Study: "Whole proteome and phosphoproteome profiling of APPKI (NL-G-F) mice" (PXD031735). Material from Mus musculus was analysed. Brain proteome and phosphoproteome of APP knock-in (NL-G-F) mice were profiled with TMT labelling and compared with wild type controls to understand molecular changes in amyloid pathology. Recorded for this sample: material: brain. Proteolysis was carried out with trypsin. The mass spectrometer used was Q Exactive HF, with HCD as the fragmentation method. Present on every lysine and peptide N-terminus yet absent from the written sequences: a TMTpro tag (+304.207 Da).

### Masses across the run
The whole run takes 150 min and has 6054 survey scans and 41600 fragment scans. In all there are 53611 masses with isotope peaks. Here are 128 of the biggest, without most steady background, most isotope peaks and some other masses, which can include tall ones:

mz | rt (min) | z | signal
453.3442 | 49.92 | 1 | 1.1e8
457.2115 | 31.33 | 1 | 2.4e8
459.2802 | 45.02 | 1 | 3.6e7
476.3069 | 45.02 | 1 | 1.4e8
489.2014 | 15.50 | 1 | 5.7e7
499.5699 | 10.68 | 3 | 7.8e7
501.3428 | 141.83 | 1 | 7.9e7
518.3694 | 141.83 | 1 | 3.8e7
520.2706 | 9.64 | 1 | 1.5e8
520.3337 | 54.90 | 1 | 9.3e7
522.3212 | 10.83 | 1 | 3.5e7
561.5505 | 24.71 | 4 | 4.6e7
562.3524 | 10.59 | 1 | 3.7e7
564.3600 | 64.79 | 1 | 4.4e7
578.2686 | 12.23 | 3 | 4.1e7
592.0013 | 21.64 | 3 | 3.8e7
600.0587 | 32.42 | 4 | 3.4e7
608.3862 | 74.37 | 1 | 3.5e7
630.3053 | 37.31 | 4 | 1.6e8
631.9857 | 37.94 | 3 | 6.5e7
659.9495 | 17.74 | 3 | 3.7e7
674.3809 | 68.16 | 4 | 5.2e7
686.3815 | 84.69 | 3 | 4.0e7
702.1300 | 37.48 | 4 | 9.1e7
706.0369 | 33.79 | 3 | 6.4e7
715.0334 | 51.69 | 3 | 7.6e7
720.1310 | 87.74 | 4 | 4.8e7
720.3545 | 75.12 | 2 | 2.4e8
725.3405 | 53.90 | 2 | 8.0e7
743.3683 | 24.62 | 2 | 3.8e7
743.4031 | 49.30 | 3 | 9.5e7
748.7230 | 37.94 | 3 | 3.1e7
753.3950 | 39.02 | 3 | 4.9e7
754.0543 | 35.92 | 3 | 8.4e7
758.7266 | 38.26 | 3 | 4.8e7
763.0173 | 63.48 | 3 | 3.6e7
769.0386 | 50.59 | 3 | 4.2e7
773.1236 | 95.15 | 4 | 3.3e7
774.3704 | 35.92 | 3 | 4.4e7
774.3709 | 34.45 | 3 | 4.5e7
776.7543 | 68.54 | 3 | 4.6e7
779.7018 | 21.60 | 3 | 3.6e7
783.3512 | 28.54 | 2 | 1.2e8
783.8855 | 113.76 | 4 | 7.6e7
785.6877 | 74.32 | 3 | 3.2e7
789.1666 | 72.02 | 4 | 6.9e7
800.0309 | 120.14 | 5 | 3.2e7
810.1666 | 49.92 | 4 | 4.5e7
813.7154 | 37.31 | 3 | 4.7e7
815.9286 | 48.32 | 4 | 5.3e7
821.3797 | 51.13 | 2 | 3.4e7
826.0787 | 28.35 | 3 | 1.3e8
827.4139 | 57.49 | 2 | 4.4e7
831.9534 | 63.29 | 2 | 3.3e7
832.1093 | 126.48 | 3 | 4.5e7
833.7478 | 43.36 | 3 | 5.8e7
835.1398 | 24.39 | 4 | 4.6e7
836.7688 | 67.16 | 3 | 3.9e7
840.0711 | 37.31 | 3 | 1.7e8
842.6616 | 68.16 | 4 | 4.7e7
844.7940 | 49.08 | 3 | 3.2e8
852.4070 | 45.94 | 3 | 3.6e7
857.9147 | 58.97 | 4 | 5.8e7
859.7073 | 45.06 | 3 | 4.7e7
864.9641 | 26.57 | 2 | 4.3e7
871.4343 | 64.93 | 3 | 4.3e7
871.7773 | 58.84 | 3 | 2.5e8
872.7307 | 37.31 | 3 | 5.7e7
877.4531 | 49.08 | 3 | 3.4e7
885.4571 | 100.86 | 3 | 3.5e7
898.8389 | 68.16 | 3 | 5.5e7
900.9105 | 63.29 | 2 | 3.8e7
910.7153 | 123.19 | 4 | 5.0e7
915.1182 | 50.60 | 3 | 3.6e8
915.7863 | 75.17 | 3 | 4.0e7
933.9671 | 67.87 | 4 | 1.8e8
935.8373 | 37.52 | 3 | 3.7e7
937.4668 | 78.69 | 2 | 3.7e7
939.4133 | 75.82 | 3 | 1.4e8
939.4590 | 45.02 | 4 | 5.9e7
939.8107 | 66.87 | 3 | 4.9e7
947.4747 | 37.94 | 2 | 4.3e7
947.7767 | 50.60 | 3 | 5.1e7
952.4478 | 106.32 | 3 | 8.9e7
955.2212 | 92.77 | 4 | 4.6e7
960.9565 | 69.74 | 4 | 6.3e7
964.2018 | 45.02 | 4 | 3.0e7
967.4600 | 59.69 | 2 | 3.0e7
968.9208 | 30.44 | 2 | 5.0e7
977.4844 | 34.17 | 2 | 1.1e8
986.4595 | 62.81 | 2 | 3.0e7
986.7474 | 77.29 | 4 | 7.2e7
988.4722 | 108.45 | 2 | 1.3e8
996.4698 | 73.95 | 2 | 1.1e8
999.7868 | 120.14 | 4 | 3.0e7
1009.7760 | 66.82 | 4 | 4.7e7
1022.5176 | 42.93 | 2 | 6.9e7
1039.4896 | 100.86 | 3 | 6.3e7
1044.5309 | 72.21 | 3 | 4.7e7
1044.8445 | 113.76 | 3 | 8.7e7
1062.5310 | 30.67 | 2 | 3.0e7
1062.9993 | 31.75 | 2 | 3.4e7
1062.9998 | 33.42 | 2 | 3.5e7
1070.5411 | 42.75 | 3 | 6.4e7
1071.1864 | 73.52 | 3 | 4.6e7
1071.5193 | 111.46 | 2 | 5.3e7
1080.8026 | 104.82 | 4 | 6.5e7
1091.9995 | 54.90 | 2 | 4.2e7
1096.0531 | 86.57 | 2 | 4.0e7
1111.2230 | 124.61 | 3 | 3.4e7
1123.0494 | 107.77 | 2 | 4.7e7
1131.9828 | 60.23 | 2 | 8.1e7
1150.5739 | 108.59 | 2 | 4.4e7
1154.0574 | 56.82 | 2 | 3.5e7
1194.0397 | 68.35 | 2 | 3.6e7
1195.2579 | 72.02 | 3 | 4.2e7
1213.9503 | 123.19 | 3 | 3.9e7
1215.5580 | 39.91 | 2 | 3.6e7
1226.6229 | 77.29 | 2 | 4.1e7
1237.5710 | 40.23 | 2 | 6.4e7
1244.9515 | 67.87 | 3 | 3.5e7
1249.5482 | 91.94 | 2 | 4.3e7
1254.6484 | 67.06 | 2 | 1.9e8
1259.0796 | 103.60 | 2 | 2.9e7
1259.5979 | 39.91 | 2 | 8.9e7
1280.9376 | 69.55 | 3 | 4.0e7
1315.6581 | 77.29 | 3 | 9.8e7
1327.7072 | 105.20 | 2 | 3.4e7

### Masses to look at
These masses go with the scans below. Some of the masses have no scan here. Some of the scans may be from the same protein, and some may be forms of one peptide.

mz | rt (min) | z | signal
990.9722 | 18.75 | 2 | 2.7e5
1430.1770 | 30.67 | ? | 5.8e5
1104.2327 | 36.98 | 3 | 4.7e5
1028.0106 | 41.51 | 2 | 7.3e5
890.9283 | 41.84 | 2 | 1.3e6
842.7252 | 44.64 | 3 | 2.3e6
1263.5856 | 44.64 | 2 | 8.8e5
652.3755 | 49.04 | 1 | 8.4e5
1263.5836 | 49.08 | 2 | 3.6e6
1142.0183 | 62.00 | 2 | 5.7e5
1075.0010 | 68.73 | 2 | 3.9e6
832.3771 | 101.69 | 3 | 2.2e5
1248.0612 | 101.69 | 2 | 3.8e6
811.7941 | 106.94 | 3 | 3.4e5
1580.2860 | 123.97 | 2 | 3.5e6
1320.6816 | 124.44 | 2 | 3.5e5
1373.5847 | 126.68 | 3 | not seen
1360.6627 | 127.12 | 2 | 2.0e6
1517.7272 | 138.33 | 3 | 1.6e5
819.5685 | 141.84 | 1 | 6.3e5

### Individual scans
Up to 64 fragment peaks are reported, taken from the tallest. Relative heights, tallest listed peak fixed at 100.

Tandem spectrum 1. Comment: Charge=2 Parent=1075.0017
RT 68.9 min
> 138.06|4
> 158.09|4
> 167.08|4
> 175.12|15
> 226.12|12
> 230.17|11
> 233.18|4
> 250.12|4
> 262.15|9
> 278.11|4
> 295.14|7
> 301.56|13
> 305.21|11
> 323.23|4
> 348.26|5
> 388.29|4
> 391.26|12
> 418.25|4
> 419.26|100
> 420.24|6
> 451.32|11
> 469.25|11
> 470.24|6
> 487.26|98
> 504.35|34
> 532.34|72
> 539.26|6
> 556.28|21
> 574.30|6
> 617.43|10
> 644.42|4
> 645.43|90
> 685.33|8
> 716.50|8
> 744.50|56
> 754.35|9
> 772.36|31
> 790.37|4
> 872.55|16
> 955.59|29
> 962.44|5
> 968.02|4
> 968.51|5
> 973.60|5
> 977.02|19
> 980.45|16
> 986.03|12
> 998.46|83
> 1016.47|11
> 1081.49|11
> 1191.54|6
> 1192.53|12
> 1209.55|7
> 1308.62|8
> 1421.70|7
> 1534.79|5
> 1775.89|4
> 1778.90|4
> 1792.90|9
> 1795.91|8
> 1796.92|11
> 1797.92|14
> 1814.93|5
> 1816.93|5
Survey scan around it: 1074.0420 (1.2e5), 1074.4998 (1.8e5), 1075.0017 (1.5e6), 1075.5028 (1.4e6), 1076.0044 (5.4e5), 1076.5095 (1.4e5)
Match: NILVQT[+79.9663]PESES[+79.9663]PQSR [fairly confident] / NILVQT[+79.9663]PES[+79.9663]ESPQSR [doubtful]
Ion assignments for the leading candidate:
y1-NH3: 158.09
y1: 175.12
int(PQ): 226.12
y2: 262.15
whole tag: 305.21
a1: 391.26
b1: 419.26
y4-H2O: 469.25
y4-NH3: 470.24
y4: 487.26
a2: 504.35
b2: 532.34
y5-H3PO4: 556.28
a3: 617.43
b3: 645.43
y6-H3PO4: 685.33
a4: 716.50
b4: 744.50
y7-H3PO4: 772.36
b5: 872.55
b6-H3PO4: 955.59
y9-H3PO4: 998.46

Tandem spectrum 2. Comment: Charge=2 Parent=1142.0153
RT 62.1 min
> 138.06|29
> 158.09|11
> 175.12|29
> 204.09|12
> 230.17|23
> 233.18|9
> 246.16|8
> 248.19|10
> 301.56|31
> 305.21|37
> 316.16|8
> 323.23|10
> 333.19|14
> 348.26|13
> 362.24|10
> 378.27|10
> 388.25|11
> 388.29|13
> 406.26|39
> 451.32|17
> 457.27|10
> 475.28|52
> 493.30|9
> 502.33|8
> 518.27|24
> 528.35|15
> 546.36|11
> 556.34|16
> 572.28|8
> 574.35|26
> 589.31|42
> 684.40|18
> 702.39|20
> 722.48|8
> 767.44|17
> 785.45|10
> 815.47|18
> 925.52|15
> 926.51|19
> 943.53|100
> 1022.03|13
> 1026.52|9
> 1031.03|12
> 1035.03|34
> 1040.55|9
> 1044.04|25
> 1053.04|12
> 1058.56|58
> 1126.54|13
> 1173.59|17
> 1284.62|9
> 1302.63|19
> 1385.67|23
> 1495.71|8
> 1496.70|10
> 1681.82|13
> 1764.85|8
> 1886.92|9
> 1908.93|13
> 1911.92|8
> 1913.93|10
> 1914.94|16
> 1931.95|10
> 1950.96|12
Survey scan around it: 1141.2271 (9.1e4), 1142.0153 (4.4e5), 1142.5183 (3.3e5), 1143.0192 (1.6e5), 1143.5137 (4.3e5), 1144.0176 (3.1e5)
Match: TS[+79.9663]VQT[+79.9663]EDDQLIAGQSAR [fairly confident] / T[+79.9663]SVQT[+79.9663]EDDQLIAGQSAR [doubtful]
Ion assignments for the leading candidate:
y1-NH3: 158.09
y1: 175.12
y2: 246.16
whole tag: 305.21
y3-NH3: 316.16
y3: 333.19
a1: 378.27
b1: 406.26
b2-H3PO4: 475.28
y5: 518.27
y6-NH3: 572.28
b3-H3PO4: 574.35
y6: 589.31
y7: 702.39
y8: 815.47
y9-H2O: 925.52
y9-NH3: 926.51
y9: 943.53
y10-H2O: 1040.55
y10: 1058.56
y11: 1173.59
y12-H2O: 1284.62
y12: 1302.63
y13-H3PO4: 1385.67

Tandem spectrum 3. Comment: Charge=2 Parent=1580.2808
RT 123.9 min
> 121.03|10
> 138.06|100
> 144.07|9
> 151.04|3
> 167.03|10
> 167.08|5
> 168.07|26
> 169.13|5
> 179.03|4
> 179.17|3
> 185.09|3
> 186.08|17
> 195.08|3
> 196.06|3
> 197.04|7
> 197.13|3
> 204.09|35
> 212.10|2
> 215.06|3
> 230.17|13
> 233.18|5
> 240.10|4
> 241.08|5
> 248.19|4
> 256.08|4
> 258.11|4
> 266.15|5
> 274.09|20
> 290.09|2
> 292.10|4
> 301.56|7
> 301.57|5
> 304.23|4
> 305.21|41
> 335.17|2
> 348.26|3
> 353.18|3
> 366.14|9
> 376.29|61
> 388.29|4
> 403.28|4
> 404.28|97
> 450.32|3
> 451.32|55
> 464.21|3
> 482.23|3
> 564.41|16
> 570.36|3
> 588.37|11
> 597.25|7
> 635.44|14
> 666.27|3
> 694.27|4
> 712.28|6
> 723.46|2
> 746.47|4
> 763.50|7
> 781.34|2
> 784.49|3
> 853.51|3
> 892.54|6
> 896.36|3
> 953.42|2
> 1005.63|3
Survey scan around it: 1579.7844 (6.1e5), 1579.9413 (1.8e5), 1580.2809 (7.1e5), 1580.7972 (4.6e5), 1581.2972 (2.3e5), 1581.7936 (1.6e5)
Match: VPSPVS[+79.9663]SEDDLQ[+0.9840]EEEQLEQAIK [doubtful] / VPSPVS[+79.9663]SEDDLQEEEQ[+0.9840]LEQAIK [doubtful] / VPSPVS[+79.9663]SEDDLQEEEQLEQAIK isolated at M+1 [doubtful] / VPSPVSS[+79.9663]EDDLQEEEQLEQAIK isolated at M+1 [doubtful]
Ion assignments for the leading candidate:
whole tag: 305.21
a1: 376.29
b1: 404.28
y1: 451.32
y2: 564.41
b3-H2O: 570.36
b3: 588.37
y3: 635.44
y4-NH3: 746.47
y4: 763.50
b5: 784.49
b6-H3PO4: 853.51
y5: 892.54
y6: 1005.63

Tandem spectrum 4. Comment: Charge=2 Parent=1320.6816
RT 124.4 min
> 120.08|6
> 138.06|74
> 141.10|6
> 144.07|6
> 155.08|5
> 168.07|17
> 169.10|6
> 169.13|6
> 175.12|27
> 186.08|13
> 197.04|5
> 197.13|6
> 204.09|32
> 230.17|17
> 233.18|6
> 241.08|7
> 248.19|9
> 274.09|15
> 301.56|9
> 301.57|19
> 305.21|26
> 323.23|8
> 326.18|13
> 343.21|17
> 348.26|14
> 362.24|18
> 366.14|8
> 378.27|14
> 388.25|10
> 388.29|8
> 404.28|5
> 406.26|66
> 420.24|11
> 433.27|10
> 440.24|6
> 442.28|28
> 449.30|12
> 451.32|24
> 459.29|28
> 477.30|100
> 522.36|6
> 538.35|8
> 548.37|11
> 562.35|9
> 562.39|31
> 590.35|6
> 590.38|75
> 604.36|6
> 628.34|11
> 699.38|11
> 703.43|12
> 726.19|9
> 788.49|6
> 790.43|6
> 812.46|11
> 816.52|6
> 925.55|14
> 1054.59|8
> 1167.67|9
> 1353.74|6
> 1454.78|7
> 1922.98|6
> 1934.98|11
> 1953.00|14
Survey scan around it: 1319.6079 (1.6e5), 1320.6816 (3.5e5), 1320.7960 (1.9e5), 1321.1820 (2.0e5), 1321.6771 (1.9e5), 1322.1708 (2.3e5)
Match: TALPTS[+79.9663]GSSTGELELLAGEVPAR [tentative] / TALPTSGS[+79.9663]STGELELLAGEVPAR [doubtful] / TALPTSGSS[+79.9663]TGELELLAGEVPAR [doubtful]
Ion assignments for the leading candidate:
int(PA-CO): 141.10
int(PA): 169.10
int(VP-CO): 169.13
y1: 175.12
int(VP): 197.13
whole tag: 305.21
y3-NH3: 326.18
y3: 343.21
a1: 378.27
b1: 406.26
y4: 442.28
a2: 449.30
b2-H2O: 459.29
b2: 477.30
a3: 562.39
b3: 590.38
y6: 628.34
y7: 699.38
b5: 788.49
y8: 812.46
y9: 925.55
y10: 1054.59
y11: 1167.67
y13: 1353.74
y14: 1454.78
y20-H3PO4: 1953.00

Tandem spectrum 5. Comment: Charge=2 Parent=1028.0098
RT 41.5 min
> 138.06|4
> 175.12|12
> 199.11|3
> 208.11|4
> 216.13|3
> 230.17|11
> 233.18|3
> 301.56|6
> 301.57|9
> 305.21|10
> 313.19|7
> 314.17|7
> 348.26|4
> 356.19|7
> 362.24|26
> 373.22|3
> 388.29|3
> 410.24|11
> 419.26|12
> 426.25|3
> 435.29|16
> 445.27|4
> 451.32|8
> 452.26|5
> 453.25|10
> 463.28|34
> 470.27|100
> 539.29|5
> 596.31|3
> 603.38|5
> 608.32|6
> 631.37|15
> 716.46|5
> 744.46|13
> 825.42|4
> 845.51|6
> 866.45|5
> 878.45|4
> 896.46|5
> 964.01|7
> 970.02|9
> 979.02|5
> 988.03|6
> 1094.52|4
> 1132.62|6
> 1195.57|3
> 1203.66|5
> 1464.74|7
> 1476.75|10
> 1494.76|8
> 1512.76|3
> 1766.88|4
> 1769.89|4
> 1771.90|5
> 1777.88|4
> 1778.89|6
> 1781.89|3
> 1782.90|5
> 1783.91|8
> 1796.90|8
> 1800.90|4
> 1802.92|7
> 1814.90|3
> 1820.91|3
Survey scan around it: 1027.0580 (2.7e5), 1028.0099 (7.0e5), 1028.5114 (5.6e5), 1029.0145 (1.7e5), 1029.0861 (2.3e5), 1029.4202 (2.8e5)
Match: GTPALTSEAAQSS[+79.9663]PPTR [confident]
Ion assignments:
y1: 175.12
int(TP): 199.11
whole tag: 305.21
y3-NH3: 356.19
b1: 362.24
y3: 373.22
a2: 435.29
b2-H2O: 445.27
y4-H2O: 452.26
y4-NH3: 453.25
b2: 463.28
y4: 470.27
y5-H3PO4: 539.29
a4: 603.38
b4: 631.37
a5: 716.46
b5: 744.46
y8-H3PO4: 825.42
b6: 845.51
y9-H3PO4: 896.46
prec-H3PO4^2: 979.02
b9: 1132.62
b10: 1203.66
y15-H3PO4: 1494.76

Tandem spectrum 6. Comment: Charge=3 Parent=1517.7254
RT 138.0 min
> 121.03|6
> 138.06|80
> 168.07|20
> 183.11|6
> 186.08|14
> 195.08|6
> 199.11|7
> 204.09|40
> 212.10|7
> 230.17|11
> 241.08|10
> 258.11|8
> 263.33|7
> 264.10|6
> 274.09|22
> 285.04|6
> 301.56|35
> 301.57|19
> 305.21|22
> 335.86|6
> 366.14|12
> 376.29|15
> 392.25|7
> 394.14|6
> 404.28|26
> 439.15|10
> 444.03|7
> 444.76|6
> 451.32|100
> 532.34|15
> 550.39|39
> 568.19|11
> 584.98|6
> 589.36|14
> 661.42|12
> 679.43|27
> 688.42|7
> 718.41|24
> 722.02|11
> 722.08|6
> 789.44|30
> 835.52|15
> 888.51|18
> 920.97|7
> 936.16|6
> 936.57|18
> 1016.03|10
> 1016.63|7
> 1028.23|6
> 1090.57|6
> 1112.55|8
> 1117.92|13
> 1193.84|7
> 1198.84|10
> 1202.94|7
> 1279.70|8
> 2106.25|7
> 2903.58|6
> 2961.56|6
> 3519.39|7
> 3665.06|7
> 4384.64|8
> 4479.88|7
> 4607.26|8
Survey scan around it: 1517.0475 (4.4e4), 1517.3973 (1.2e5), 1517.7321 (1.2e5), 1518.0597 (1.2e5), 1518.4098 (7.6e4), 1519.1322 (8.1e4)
Match: VQGEAVS[+79.9663]NIQENTQTPTVQEESEEEEVDETGVEVK isolated at M+2 [doubtful] / VQGEAVSNIQENTQT[+79.9663]PTVQEESEEEEVDETGVEVK isolated at M+2 [doubtful] / VQGEAVSNIQENTQTPTVQEES[+79.9663]EEEEVDETGVEVK isolated at M+2 [doubtful] / VQGEAVSNIQENT[+79.9663]QTPTVQEESEEEEVDETGVEVK isolated at M+2 [doubtful]
Ion assignments for the leading candidate:
int(GEA): 258.11
whole tag: 305.21
a1: 376.29
b1: 404.28
y1: 451.32
b2: 532.34
y2: 550.39
b3: 589.36
y3-H2O: 661.42
y3: 679.43
b4: 718.41
b5: 789.44
y5: 835.52
b6: 888.51
y6: 936.57
y9: 1279.70

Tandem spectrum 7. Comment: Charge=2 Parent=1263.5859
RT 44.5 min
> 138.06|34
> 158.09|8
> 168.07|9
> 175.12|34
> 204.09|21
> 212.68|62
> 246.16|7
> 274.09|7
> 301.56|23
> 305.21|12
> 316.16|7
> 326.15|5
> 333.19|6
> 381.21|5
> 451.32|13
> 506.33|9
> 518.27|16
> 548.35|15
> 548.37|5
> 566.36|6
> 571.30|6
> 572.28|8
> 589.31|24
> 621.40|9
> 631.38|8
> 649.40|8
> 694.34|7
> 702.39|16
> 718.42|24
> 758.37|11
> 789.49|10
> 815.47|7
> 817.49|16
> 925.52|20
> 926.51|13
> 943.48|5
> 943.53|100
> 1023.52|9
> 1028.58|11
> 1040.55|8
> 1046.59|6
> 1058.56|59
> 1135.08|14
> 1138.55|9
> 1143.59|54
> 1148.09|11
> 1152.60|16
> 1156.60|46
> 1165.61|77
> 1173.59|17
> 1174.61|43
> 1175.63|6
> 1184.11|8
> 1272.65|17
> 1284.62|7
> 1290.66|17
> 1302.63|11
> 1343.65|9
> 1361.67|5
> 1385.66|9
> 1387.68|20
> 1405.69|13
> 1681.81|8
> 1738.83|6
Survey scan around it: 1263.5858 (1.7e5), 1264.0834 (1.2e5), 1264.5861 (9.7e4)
Against scan 2, this peptide measures about 243.14 Da heavier. The peaks in common include scan 2's y5, y6, y7, y8, y9, y10, y11 and y12. Shifted by that mass: scan 2's b1 to 649.40 (b3 here).
Match: SRTS[+79.9663]VQT[+79.9663]EDDQLIAGQSAR [fairly confident] / SRT[+79.9663]SVQT[+79.9663]EDDQLIAGQSAR [doubtful]
Ion assignments for the leading candidate:
y1-NH3: 158.09
y1: 175.12
y2: 246.16
whole tag: 305.21
y3-NH3: 316.16
y3: 333.19
y5: 518.27
b2: 548.35
y6-H2O: 571.30
y6-NH3: 572.28
y6: 589.31
a3: 621.40
b3-H2O: 631.38
b3: 649.40
y7: 702.39
b4-H3PO4: 718.42
y8: 815.47
b5-H3PO4: 817.49
y9-H2O: 925.52
y9-NH3: 926.51
y9: 943.53
y10-H2O: 1040.55
y10: 1058.56
y11: 1173.59
y12-H2O: 1284.62
y12: 1302.63
y13-H3PO4: 1385.66

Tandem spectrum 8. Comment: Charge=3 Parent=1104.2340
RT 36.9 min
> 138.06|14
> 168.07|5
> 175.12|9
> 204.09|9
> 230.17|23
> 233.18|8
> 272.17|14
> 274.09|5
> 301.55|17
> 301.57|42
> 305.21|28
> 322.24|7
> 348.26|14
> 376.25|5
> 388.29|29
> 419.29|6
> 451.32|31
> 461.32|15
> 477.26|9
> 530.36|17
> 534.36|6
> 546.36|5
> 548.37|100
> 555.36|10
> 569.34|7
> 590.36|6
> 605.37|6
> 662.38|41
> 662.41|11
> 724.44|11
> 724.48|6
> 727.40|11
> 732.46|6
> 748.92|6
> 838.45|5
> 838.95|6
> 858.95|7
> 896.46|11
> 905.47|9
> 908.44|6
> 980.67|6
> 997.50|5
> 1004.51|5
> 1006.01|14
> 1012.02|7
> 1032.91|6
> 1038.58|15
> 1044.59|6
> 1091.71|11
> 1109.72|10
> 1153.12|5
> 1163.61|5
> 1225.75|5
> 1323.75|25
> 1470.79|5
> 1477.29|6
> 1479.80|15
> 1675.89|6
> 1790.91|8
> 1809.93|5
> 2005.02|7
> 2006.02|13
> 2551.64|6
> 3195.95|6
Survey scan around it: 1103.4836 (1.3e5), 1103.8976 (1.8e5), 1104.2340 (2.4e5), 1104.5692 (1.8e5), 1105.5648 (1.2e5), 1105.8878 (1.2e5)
Match: REGKEDEAS[+79.9663]T[+79.9663]DVDEKPK isolated at M+1 [confident]
Ion assignments:
whole tag: 305.21
y1: 451.32
b1: 461.32
y2-H2O: 530.36
y4-H2O^2: 546.36
y2: 548.37
y4^2: 555.36
b2: 590.36
b6^2: 662.38
y6^2: 662.41
y3: 980.67
y4-H2O: 1091.71
y4: 1109.72
b6: 1323.75

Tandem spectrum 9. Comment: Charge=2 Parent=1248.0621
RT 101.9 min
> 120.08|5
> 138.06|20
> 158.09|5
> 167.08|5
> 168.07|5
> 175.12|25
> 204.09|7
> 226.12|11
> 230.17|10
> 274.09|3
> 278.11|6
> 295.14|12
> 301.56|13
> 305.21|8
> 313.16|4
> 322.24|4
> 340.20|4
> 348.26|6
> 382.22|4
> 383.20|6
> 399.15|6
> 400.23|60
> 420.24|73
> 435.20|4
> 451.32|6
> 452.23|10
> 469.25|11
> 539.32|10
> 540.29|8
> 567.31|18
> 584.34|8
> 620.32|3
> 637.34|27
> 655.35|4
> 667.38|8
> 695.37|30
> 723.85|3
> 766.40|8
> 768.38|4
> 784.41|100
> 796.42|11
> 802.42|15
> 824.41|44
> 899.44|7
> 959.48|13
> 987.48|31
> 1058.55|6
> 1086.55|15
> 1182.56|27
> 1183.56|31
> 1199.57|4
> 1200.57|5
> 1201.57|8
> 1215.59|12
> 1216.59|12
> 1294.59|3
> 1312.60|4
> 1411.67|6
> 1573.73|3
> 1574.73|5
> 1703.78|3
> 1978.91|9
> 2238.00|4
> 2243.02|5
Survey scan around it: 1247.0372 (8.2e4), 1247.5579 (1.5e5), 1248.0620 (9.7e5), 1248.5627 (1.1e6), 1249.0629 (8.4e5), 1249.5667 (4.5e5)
Match: DFQEYVEPGEDFPAS[+79.9663]PQR [confident]
Ion assignments:
Imm-F: 120.08
y1-NH3: 158.09
y1: 175.12
int(PQ): 226.12
whole tag: 305.21
y3-H2O: 382.22
y3-NH3: 383.20
int(PGED): 399.15
y3: 400.23
b1: 420.24
y4-H3PO4: 469.25
a2: 539.32
y5-H3PO4: 540.29
b2: 567.31
y6-H3PO4: 637.34
a3: 667.38
b3: 695.37
y7-H3PO4: 784.41
a4: 796.42
b4: 824.41
y8-H3PO4: 899.44
a5: 959.48
b5: 987.48
a6: 1058.55
b6: 1086.55
y11-H3PO4: 1182.56
y11-H3PO4 13C: 1183.56
b7: 1215.59
b7 13C: 1216.59
y14-H3PO4: 1573.73
y14-H3PO4 13C: 1574.73

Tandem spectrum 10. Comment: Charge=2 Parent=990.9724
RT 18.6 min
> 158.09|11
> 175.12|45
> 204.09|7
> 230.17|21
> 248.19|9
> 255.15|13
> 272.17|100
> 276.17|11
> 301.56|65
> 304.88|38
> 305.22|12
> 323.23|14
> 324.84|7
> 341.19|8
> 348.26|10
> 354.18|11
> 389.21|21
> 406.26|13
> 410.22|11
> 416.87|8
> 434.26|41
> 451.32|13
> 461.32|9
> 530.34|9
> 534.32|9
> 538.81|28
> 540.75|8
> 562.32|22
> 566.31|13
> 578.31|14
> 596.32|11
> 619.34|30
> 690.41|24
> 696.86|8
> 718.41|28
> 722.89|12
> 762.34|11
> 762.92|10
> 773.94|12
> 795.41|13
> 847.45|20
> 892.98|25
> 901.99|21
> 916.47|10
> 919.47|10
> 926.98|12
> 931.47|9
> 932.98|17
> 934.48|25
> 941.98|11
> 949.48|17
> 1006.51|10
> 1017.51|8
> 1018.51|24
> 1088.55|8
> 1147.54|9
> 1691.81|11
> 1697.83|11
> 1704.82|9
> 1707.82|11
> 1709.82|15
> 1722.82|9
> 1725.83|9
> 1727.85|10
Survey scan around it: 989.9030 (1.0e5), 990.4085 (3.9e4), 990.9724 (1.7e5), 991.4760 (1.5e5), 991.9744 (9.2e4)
Match: EQGVESPGAQPASS[+79.9663]PR [confident]
Ion assignments:
y1-NH3: 158.09
y1: 175.12
y2-NH3: 255.15
y2: 272.17
whole tag: 305.22
y3-H3PO4: 341.19
int(PGAQ): 354.18
a1: 406.26
b1: 434.26
a2: 534.32
b2: 562.32
y6-H3PO4: 596.32
b3: 619.34
a4: 690.41
b4: 718.41
y8-H3PO4: 795.41
b5: 847.45
b6-H2O: 916.47
b6: 934.48
prec-H3PO4^2: 941.98
y10-H3PO4: 949.48
b8: 1088.55

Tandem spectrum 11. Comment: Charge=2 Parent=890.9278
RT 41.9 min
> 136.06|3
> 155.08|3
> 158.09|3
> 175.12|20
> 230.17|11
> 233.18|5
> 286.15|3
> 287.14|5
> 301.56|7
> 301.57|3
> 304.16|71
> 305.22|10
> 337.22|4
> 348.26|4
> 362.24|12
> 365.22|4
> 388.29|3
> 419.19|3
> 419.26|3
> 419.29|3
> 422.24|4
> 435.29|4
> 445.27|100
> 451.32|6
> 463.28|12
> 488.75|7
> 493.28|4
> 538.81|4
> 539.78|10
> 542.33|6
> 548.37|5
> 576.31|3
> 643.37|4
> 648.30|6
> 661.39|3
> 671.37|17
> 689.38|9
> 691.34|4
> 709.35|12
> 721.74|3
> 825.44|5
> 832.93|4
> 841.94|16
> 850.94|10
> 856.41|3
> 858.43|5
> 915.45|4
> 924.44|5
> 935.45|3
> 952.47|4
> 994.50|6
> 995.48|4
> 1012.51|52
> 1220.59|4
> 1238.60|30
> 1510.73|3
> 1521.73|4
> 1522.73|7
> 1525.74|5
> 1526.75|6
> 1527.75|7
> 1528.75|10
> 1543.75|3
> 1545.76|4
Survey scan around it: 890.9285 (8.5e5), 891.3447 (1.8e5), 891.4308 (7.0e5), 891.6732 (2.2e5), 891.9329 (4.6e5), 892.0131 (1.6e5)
Match: GT[+79.9663]PEPGPLGATDER [confident]
Ion assignments:
int(PG): 155.08
y1-NH3: 158.09
y1: 175.12
y2-H2O: 286.15
y2-NH3: 287.14
y2: 304.16
whole tag: 305.22
b1: 362.24
int(PGPL): 365.22
y3: 419.19
int(PGPLG): 422.24
b2-H3PO4: 445.27
int(PGPLGA): 493.28
b3-H3PO4: 542.33
y6: 648.30
b4-H3PO4: 671.37
b6-H3PO4: 825.44
prec-H3PO4^2: 841.94
y8: 858.43
y9: 915.45
y10-H2O: 994.50
y10-NH3: 995.48
y10: 1012.51
y12-H2O: 1220.59
y12: 1238.60

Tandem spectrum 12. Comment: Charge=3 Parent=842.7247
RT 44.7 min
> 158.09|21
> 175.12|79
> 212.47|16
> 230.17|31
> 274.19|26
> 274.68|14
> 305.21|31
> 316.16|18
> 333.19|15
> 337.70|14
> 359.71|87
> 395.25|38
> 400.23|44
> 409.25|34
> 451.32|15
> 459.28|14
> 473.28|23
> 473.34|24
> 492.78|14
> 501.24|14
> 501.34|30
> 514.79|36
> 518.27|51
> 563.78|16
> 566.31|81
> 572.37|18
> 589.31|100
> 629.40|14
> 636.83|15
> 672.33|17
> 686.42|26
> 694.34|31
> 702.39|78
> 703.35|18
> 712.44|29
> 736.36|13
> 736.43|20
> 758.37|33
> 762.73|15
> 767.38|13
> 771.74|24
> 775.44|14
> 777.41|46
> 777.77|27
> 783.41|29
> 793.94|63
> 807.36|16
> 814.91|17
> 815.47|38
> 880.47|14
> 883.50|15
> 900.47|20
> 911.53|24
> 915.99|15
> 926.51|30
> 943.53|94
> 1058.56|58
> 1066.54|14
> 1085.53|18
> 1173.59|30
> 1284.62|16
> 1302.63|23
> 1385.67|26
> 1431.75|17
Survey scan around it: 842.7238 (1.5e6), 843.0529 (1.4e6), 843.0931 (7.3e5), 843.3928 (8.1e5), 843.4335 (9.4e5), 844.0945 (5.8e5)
Same neutral mass as scan 7, at another charge and at about the same time. Recurring here: scan 7's y5, y6, y7, y8, y9, y10, y11 and y12.
Match: SRTS[+79.9663]VQT[+79.9663]EDDQLIAGQSAR [leaning] / SRT[+79.9663]SVQT[+79.9663]EDDQLIAGQSAR [doubtful] / S[+79.9663]RTSVQT[+79.9663]EDDQLIAGQSAR [doubtful]
Ion assignments for the leading candidate:
y1-NH3: 158.09
y1: 175.12
b2^2: 274.68
whole tag: 305.21
y3-NH3: 316.16
y3: 333.19
b4-H3PO4^2: 359.71
b5-H3PO4^2: 409.25
b6-H3PO4^2: 473.28
y5-NH3: 501.24
y5: 518.27
b7-H3PO4^2: 563.78
y6: 589.31
y7: 702.39
b11-H3PO4^2: 807.36
y8: 815.47
y9-NH3: 926.51
y9: 943.53
y10: 1058.56
y11: 1173.59
y12-H2O: 1284.62
y12: 1302.63
y13-H3PO4: 1385.67

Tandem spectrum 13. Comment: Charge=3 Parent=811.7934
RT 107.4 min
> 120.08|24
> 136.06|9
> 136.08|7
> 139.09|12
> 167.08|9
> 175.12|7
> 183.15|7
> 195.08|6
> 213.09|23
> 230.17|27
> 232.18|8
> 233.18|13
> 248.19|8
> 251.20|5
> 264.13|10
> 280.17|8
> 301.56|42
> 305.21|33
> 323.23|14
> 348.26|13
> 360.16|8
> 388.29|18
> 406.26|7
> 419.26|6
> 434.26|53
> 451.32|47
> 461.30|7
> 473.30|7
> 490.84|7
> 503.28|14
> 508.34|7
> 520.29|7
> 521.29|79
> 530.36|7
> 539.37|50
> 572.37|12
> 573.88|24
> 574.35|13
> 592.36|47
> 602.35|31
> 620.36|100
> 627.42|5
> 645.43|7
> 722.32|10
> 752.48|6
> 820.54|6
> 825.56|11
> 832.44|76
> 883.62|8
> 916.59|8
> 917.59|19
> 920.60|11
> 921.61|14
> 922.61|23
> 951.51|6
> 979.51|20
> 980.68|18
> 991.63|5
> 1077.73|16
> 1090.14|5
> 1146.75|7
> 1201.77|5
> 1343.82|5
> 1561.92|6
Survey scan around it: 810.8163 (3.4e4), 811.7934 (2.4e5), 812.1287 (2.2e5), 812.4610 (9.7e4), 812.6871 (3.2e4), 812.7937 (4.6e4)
Match: ESVPDFPLS[+79.9663]PPKK [confident]
Ion assignments:
Imm-F: 120.08
int(PD): 213.09
whole tag: 305.21
int(PDF): 360.16
a1: 406.26
b1: 434.26
y1: 451.32
y3^2: 490.84
b2-H2O: 503.28
b2: 521.29
int(PK): 530.36
y4^2: 539.37
y5-H3PO4^2: 573.88
a3: 592.36
b3-H2O: 602.35
b3: 620.36
int(PPK): 627.42
y8-H3PO4^2: 752.48
b5: 832.44
y2: 883.62
a6: 951.51
b6: 979.51
y3: 980.68
y4: 1077.73
y5-H3PO4: 1146.75

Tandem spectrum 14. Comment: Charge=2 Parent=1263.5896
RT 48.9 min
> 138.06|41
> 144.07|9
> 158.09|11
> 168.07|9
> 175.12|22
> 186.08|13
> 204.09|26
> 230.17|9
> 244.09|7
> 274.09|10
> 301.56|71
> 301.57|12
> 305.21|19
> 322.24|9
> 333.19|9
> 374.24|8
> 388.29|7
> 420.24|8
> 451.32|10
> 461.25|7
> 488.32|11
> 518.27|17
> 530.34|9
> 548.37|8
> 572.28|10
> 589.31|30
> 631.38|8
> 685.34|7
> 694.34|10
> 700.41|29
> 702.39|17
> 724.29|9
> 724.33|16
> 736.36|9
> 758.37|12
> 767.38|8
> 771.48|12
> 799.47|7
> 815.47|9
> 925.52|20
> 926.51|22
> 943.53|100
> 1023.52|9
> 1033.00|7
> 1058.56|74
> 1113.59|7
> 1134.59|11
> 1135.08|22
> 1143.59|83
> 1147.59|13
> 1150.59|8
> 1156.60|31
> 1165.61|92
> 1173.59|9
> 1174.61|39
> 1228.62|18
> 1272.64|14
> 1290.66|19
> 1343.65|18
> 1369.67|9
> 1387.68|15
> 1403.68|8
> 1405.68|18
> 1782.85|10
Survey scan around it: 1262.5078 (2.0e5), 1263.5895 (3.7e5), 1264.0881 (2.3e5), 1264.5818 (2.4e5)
Same precursor as scan 7, but 4 min later. A modification may sit on another residue here, which would move the fragments between the two sites. The peaks in common include that scan's y3, y5, y6, y7, y8, y9, y10 and y11.
Match: S[+79.9663]RTS[+79.9663]VQTEDDQLIAGQSAR [leaning] / SRT[+79.9663]S[+79.9663]VQTEDDQLIAGQSAR [doubtful] / S[+79.9663]RT[+79.9663]SVQTEDDQLIAGQSAR [doubtful]
Ion assignments for the leading candidate:
y1-NH3: 158.09
y1: 175.12
whole tag: 305.21
y3: 333.19
y4: 461.25
y5: 518.27
b2-H3PO4: 530.34
y6-NH3: 572.28
y6: 589.31
b3-H3PO4: 631.38
y7: 702.39
y8: 815.47
y9-H2O: 925.52
y9-NH3: 926.51
y9: 943.53
y10: 1058.56
y11: 1173.59
y13: 1403.68

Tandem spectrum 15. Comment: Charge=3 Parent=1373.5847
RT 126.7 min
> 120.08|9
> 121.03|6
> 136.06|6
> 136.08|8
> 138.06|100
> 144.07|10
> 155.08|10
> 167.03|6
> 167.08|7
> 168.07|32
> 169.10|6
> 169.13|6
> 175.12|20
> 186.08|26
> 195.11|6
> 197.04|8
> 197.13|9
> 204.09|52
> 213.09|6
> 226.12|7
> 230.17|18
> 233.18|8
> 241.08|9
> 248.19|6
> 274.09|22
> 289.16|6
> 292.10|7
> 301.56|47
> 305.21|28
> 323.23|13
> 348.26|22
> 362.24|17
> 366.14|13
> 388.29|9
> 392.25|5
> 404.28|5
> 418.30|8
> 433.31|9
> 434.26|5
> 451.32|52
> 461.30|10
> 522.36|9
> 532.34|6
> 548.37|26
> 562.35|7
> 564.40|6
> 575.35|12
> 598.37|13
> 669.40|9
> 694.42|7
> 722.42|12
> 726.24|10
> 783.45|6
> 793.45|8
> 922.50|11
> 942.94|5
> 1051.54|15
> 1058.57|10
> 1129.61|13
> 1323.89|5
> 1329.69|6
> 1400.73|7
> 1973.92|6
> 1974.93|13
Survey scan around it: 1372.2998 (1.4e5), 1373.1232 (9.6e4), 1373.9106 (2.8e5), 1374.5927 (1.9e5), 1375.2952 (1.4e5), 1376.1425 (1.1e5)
Match: unknown

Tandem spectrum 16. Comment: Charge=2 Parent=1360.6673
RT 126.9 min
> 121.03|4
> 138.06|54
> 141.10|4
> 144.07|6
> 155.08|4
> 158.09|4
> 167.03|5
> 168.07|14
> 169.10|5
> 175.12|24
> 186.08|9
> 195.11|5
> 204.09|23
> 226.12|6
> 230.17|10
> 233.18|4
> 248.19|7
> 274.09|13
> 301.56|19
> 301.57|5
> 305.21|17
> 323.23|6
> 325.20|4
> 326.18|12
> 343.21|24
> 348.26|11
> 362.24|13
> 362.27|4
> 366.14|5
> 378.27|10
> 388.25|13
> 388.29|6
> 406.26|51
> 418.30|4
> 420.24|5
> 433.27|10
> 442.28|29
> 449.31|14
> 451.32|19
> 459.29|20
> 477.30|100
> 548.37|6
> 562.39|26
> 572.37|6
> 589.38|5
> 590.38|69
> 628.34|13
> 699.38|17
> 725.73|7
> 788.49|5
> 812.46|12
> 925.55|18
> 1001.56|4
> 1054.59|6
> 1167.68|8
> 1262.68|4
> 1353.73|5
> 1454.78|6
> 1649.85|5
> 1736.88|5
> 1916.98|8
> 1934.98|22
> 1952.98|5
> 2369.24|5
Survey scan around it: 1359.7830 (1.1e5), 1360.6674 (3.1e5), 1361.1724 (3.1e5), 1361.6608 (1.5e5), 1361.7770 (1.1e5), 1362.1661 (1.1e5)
Match: TALPTS[+79.9663]GSS[+79.9663]TGELELLAGEVPAR [tentative] / TALPTSGS[+79.9663]S[+79.9663]TGELELLAGEVPAR [doubtful]
Ion assignments for the leading candidate:
int(PA-CO): 141.10
y1-NH3: 158.09
int(PA): 169.10
y1: 175.12
whole tag: 305.21
y3-H2O: 325.20
y3-NH3: 326.18
y3: 343.21
a1: 378.27
b1: 406.26
y4: 442.28
a2: 449.31
b2-H2O: 459.29
b2: 477.30
a3: 562.39
b3-H2O: 572.37
b3: 590.38
y6: 628.34
y7: 699.38
b5: 788.49
y8: 812.46
y9: 925.55
b8-H3PO4: 1001.56
y10: 1054.59
y11: 1167.68
y13: 1353.73
y14: 1454.78

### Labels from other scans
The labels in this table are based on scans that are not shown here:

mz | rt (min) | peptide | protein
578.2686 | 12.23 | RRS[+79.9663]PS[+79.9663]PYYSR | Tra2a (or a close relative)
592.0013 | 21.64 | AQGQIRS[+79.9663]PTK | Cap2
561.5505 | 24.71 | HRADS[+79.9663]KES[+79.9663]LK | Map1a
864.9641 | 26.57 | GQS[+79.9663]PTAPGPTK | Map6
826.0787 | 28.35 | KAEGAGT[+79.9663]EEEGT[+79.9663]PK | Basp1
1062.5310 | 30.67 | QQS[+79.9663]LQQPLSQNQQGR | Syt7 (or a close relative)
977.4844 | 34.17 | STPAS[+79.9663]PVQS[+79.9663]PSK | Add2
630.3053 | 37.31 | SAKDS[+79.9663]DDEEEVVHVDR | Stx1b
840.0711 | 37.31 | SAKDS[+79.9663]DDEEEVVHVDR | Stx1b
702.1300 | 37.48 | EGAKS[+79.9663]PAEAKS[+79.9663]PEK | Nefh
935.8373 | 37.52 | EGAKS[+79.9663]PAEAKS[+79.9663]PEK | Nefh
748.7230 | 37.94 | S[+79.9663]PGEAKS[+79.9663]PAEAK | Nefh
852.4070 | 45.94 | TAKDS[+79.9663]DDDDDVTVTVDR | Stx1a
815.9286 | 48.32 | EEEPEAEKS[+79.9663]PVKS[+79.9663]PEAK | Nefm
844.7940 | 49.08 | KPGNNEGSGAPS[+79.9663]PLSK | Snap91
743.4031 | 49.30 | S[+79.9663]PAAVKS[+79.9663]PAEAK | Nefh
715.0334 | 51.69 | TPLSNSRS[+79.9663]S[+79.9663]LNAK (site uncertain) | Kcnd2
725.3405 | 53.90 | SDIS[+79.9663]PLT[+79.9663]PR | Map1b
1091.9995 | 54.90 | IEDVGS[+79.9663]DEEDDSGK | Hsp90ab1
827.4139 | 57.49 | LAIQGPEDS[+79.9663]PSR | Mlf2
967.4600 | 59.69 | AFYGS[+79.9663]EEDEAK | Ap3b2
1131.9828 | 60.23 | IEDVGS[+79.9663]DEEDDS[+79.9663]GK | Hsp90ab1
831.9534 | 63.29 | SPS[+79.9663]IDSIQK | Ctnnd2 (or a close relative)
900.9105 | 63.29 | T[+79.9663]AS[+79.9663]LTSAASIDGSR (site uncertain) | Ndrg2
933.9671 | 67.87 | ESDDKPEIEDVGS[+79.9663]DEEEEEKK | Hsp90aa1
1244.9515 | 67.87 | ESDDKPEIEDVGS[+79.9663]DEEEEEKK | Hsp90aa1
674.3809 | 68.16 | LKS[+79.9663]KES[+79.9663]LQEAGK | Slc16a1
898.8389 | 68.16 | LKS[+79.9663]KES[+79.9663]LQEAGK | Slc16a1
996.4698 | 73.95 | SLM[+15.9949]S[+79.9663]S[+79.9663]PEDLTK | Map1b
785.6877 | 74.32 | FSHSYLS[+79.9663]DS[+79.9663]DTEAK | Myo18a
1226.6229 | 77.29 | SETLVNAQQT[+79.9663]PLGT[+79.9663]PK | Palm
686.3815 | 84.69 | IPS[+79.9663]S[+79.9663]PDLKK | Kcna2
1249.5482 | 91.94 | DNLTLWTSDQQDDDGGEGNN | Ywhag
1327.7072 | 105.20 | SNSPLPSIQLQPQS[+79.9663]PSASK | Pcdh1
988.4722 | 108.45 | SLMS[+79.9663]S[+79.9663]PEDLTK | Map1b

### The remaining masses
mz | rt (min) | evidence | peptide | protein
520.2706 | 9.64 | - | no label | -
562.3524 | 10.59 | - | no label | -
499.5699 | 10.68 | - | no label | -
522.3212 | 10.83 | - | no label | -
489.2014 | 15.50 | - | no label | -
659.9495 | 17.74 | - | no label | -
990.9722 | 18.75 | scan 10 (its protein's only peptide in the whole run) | EQGVESPGAQPASS[+79.9663]PR | Txlna (rests on one peptide)
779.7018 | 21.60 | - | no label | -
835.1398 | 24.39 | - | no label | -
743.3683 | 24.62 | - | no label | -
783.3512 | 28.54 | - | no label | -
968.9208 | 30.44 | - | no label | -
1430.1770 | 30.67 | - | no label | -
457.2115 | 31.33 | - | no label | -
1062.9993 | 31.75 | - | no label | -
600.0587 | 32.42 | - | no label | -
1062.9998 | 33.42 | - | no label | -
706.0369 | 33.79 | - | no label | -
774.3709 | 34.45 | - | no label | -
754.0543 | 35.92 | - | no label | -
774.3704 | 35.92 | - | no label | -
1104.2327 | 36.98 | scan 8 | REGKEDEAS[+79.9663]T[+79.9663]DVDEKPK isolated at M+1 | Slc16a1
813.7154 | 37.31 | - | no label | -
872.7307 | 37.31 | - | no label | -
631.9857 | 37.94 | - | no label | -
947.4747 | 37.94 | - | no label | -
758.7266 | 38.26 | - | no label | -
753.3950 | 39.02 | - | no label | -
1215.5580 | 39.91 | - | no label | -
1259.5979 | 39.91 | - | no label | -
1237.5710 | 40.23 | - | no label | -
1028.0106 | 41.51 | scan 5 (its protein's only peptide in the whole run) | GTPALTSEAAQSS[+79.9663]PPTR | Radil (rests on one peptide)
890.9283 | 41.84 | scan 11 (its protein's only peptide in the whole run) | GT[+79.9663]PEPGPLGATDER | Dnpep (rests on one peptide)
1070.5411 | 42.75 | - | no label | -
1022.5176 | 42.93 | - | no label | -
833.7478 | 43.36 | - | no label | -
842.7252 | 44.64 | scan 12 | SRTS[+79.9663]VQT[+79.9663]EDDQLIAGQSAR (site uncertain) | Ctnna1 (or a close relative)
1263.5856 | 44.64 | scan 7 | SRTS[+79.9663]VQT[+79.9663]EDDQLIAGQSAR (site uncertain) | Ctnna1 (or a close relative)
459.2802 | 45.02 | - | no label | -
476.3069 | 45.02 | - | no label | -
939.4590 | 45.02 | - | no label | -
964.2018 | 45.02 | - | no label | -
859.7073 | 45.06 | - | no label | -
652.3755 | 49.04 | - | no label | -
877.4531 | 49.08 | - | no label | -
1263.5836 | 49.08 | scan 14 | S[+79.9663]RTS[+79.9663]VQTEDDQLIAGQSAR (site uncertain) | Ctnna1 (or a close relative)
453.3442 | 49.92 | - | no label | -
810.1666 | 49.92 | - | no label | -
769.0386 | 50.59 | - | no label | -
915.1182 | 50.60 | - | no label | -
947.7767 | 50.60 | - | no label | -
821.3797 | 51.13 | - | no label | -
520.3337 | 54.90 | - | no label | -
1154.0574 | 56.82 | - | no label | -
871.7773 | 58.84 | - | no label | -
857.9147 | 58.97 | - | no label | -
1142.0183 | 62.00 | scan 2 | TS[+79.9663]VQT[+79.9663]EDDQLIAGQSAR (site uncertain) | Ctnna1 (or a close relative)
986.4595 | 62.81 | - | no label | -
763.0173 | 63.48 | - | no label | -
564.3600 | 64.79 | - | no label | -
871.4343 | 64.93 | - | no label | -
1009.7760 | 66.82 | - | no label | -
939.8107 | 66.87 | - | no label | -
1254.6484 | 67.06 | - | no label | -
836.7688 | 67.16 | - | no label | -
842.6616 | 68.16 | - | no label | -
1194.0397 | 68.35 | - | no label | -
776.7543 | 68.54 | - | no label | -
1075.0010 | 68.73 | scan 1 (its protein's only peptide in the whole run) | NILVQT[+79.9663]PESES[+79.9663]PQSR (site uncertain) | Trim9 (rests on one peptide)
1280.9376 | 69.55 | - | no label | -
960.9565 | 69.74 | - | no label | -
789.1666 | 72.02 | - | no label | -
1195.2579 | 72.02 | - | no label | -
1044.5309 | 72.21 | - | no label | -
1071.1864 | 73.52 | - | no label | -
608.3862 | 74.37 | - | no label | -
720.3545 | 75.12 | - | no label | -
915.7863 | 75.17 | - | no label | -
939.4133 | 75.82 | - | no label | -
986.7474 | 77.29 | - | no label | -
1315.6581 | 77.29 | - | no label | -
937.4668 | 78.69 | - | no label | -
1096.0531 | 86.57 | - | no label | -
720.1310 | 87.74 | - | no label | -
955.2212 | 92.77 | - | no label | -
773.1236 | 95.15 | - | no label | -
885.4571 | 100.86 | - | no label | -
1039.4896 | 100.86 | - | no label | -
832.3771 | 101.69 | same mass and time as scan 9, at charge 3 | DFQEYVEPGEDFPAS[+79.9663]PQR | Dync1li1
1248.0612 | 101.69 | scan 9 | DFQEYVEPGEDFPAS[+79.9663]PQR | Dync1li1
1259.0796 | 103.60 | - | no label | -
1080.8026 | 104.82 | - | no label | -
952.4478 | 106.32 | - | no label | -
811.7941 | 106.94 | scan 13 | ESVPDFPLS[+79.9663]PPKK | Stmn1
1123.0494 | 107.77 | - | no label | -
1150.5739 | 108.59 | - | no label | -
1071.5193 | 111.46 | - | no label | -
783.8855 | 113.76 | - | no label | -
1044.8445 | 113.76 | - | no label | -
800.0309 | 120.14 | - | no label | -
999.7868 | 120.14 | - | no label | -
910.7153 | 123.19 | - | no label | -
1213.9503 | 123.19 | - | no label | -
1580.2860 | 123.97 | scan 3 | VPSPVS[+79.9663]SEDDLQ[+0.9840]EEEQLEQAIK (modification uncertain) | Scg2
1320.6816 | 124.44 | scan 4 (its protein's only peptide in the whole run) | TALPTS[+79.9663]GSSTGELELLAGEVPAR (site uncertain) | Epn1 (rests on one peptide)
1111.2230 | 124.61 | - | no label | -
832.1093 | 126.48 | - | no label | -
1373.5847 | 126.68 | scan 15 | no label | -
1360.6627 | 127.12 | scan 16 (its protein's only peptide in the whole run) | TALPTS[+79.9663]GSS[+79.9663]TGELELLAGEVPAR (site uncertain) | Epn1 (rests on one peptide)
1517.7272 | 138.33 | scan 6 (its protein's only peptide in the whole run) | VQGEAVS[+79.9663]NIQENTQTPTVQEESEEEEVDETGVEVK isolated at M+2 (only a guess) | Naca, if the peptide is right (rests on one peptide)
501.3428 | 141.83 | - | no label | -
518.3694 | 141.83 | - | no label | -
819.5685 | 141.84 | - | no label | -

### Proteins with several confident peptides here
- Scans 2, 7, 12 and 14: 2 peptides of Catenin alpha-1 (Ctnna1, P26231). These scans cover residues 652-670 of its 906 residues. Each could also come from a close relative.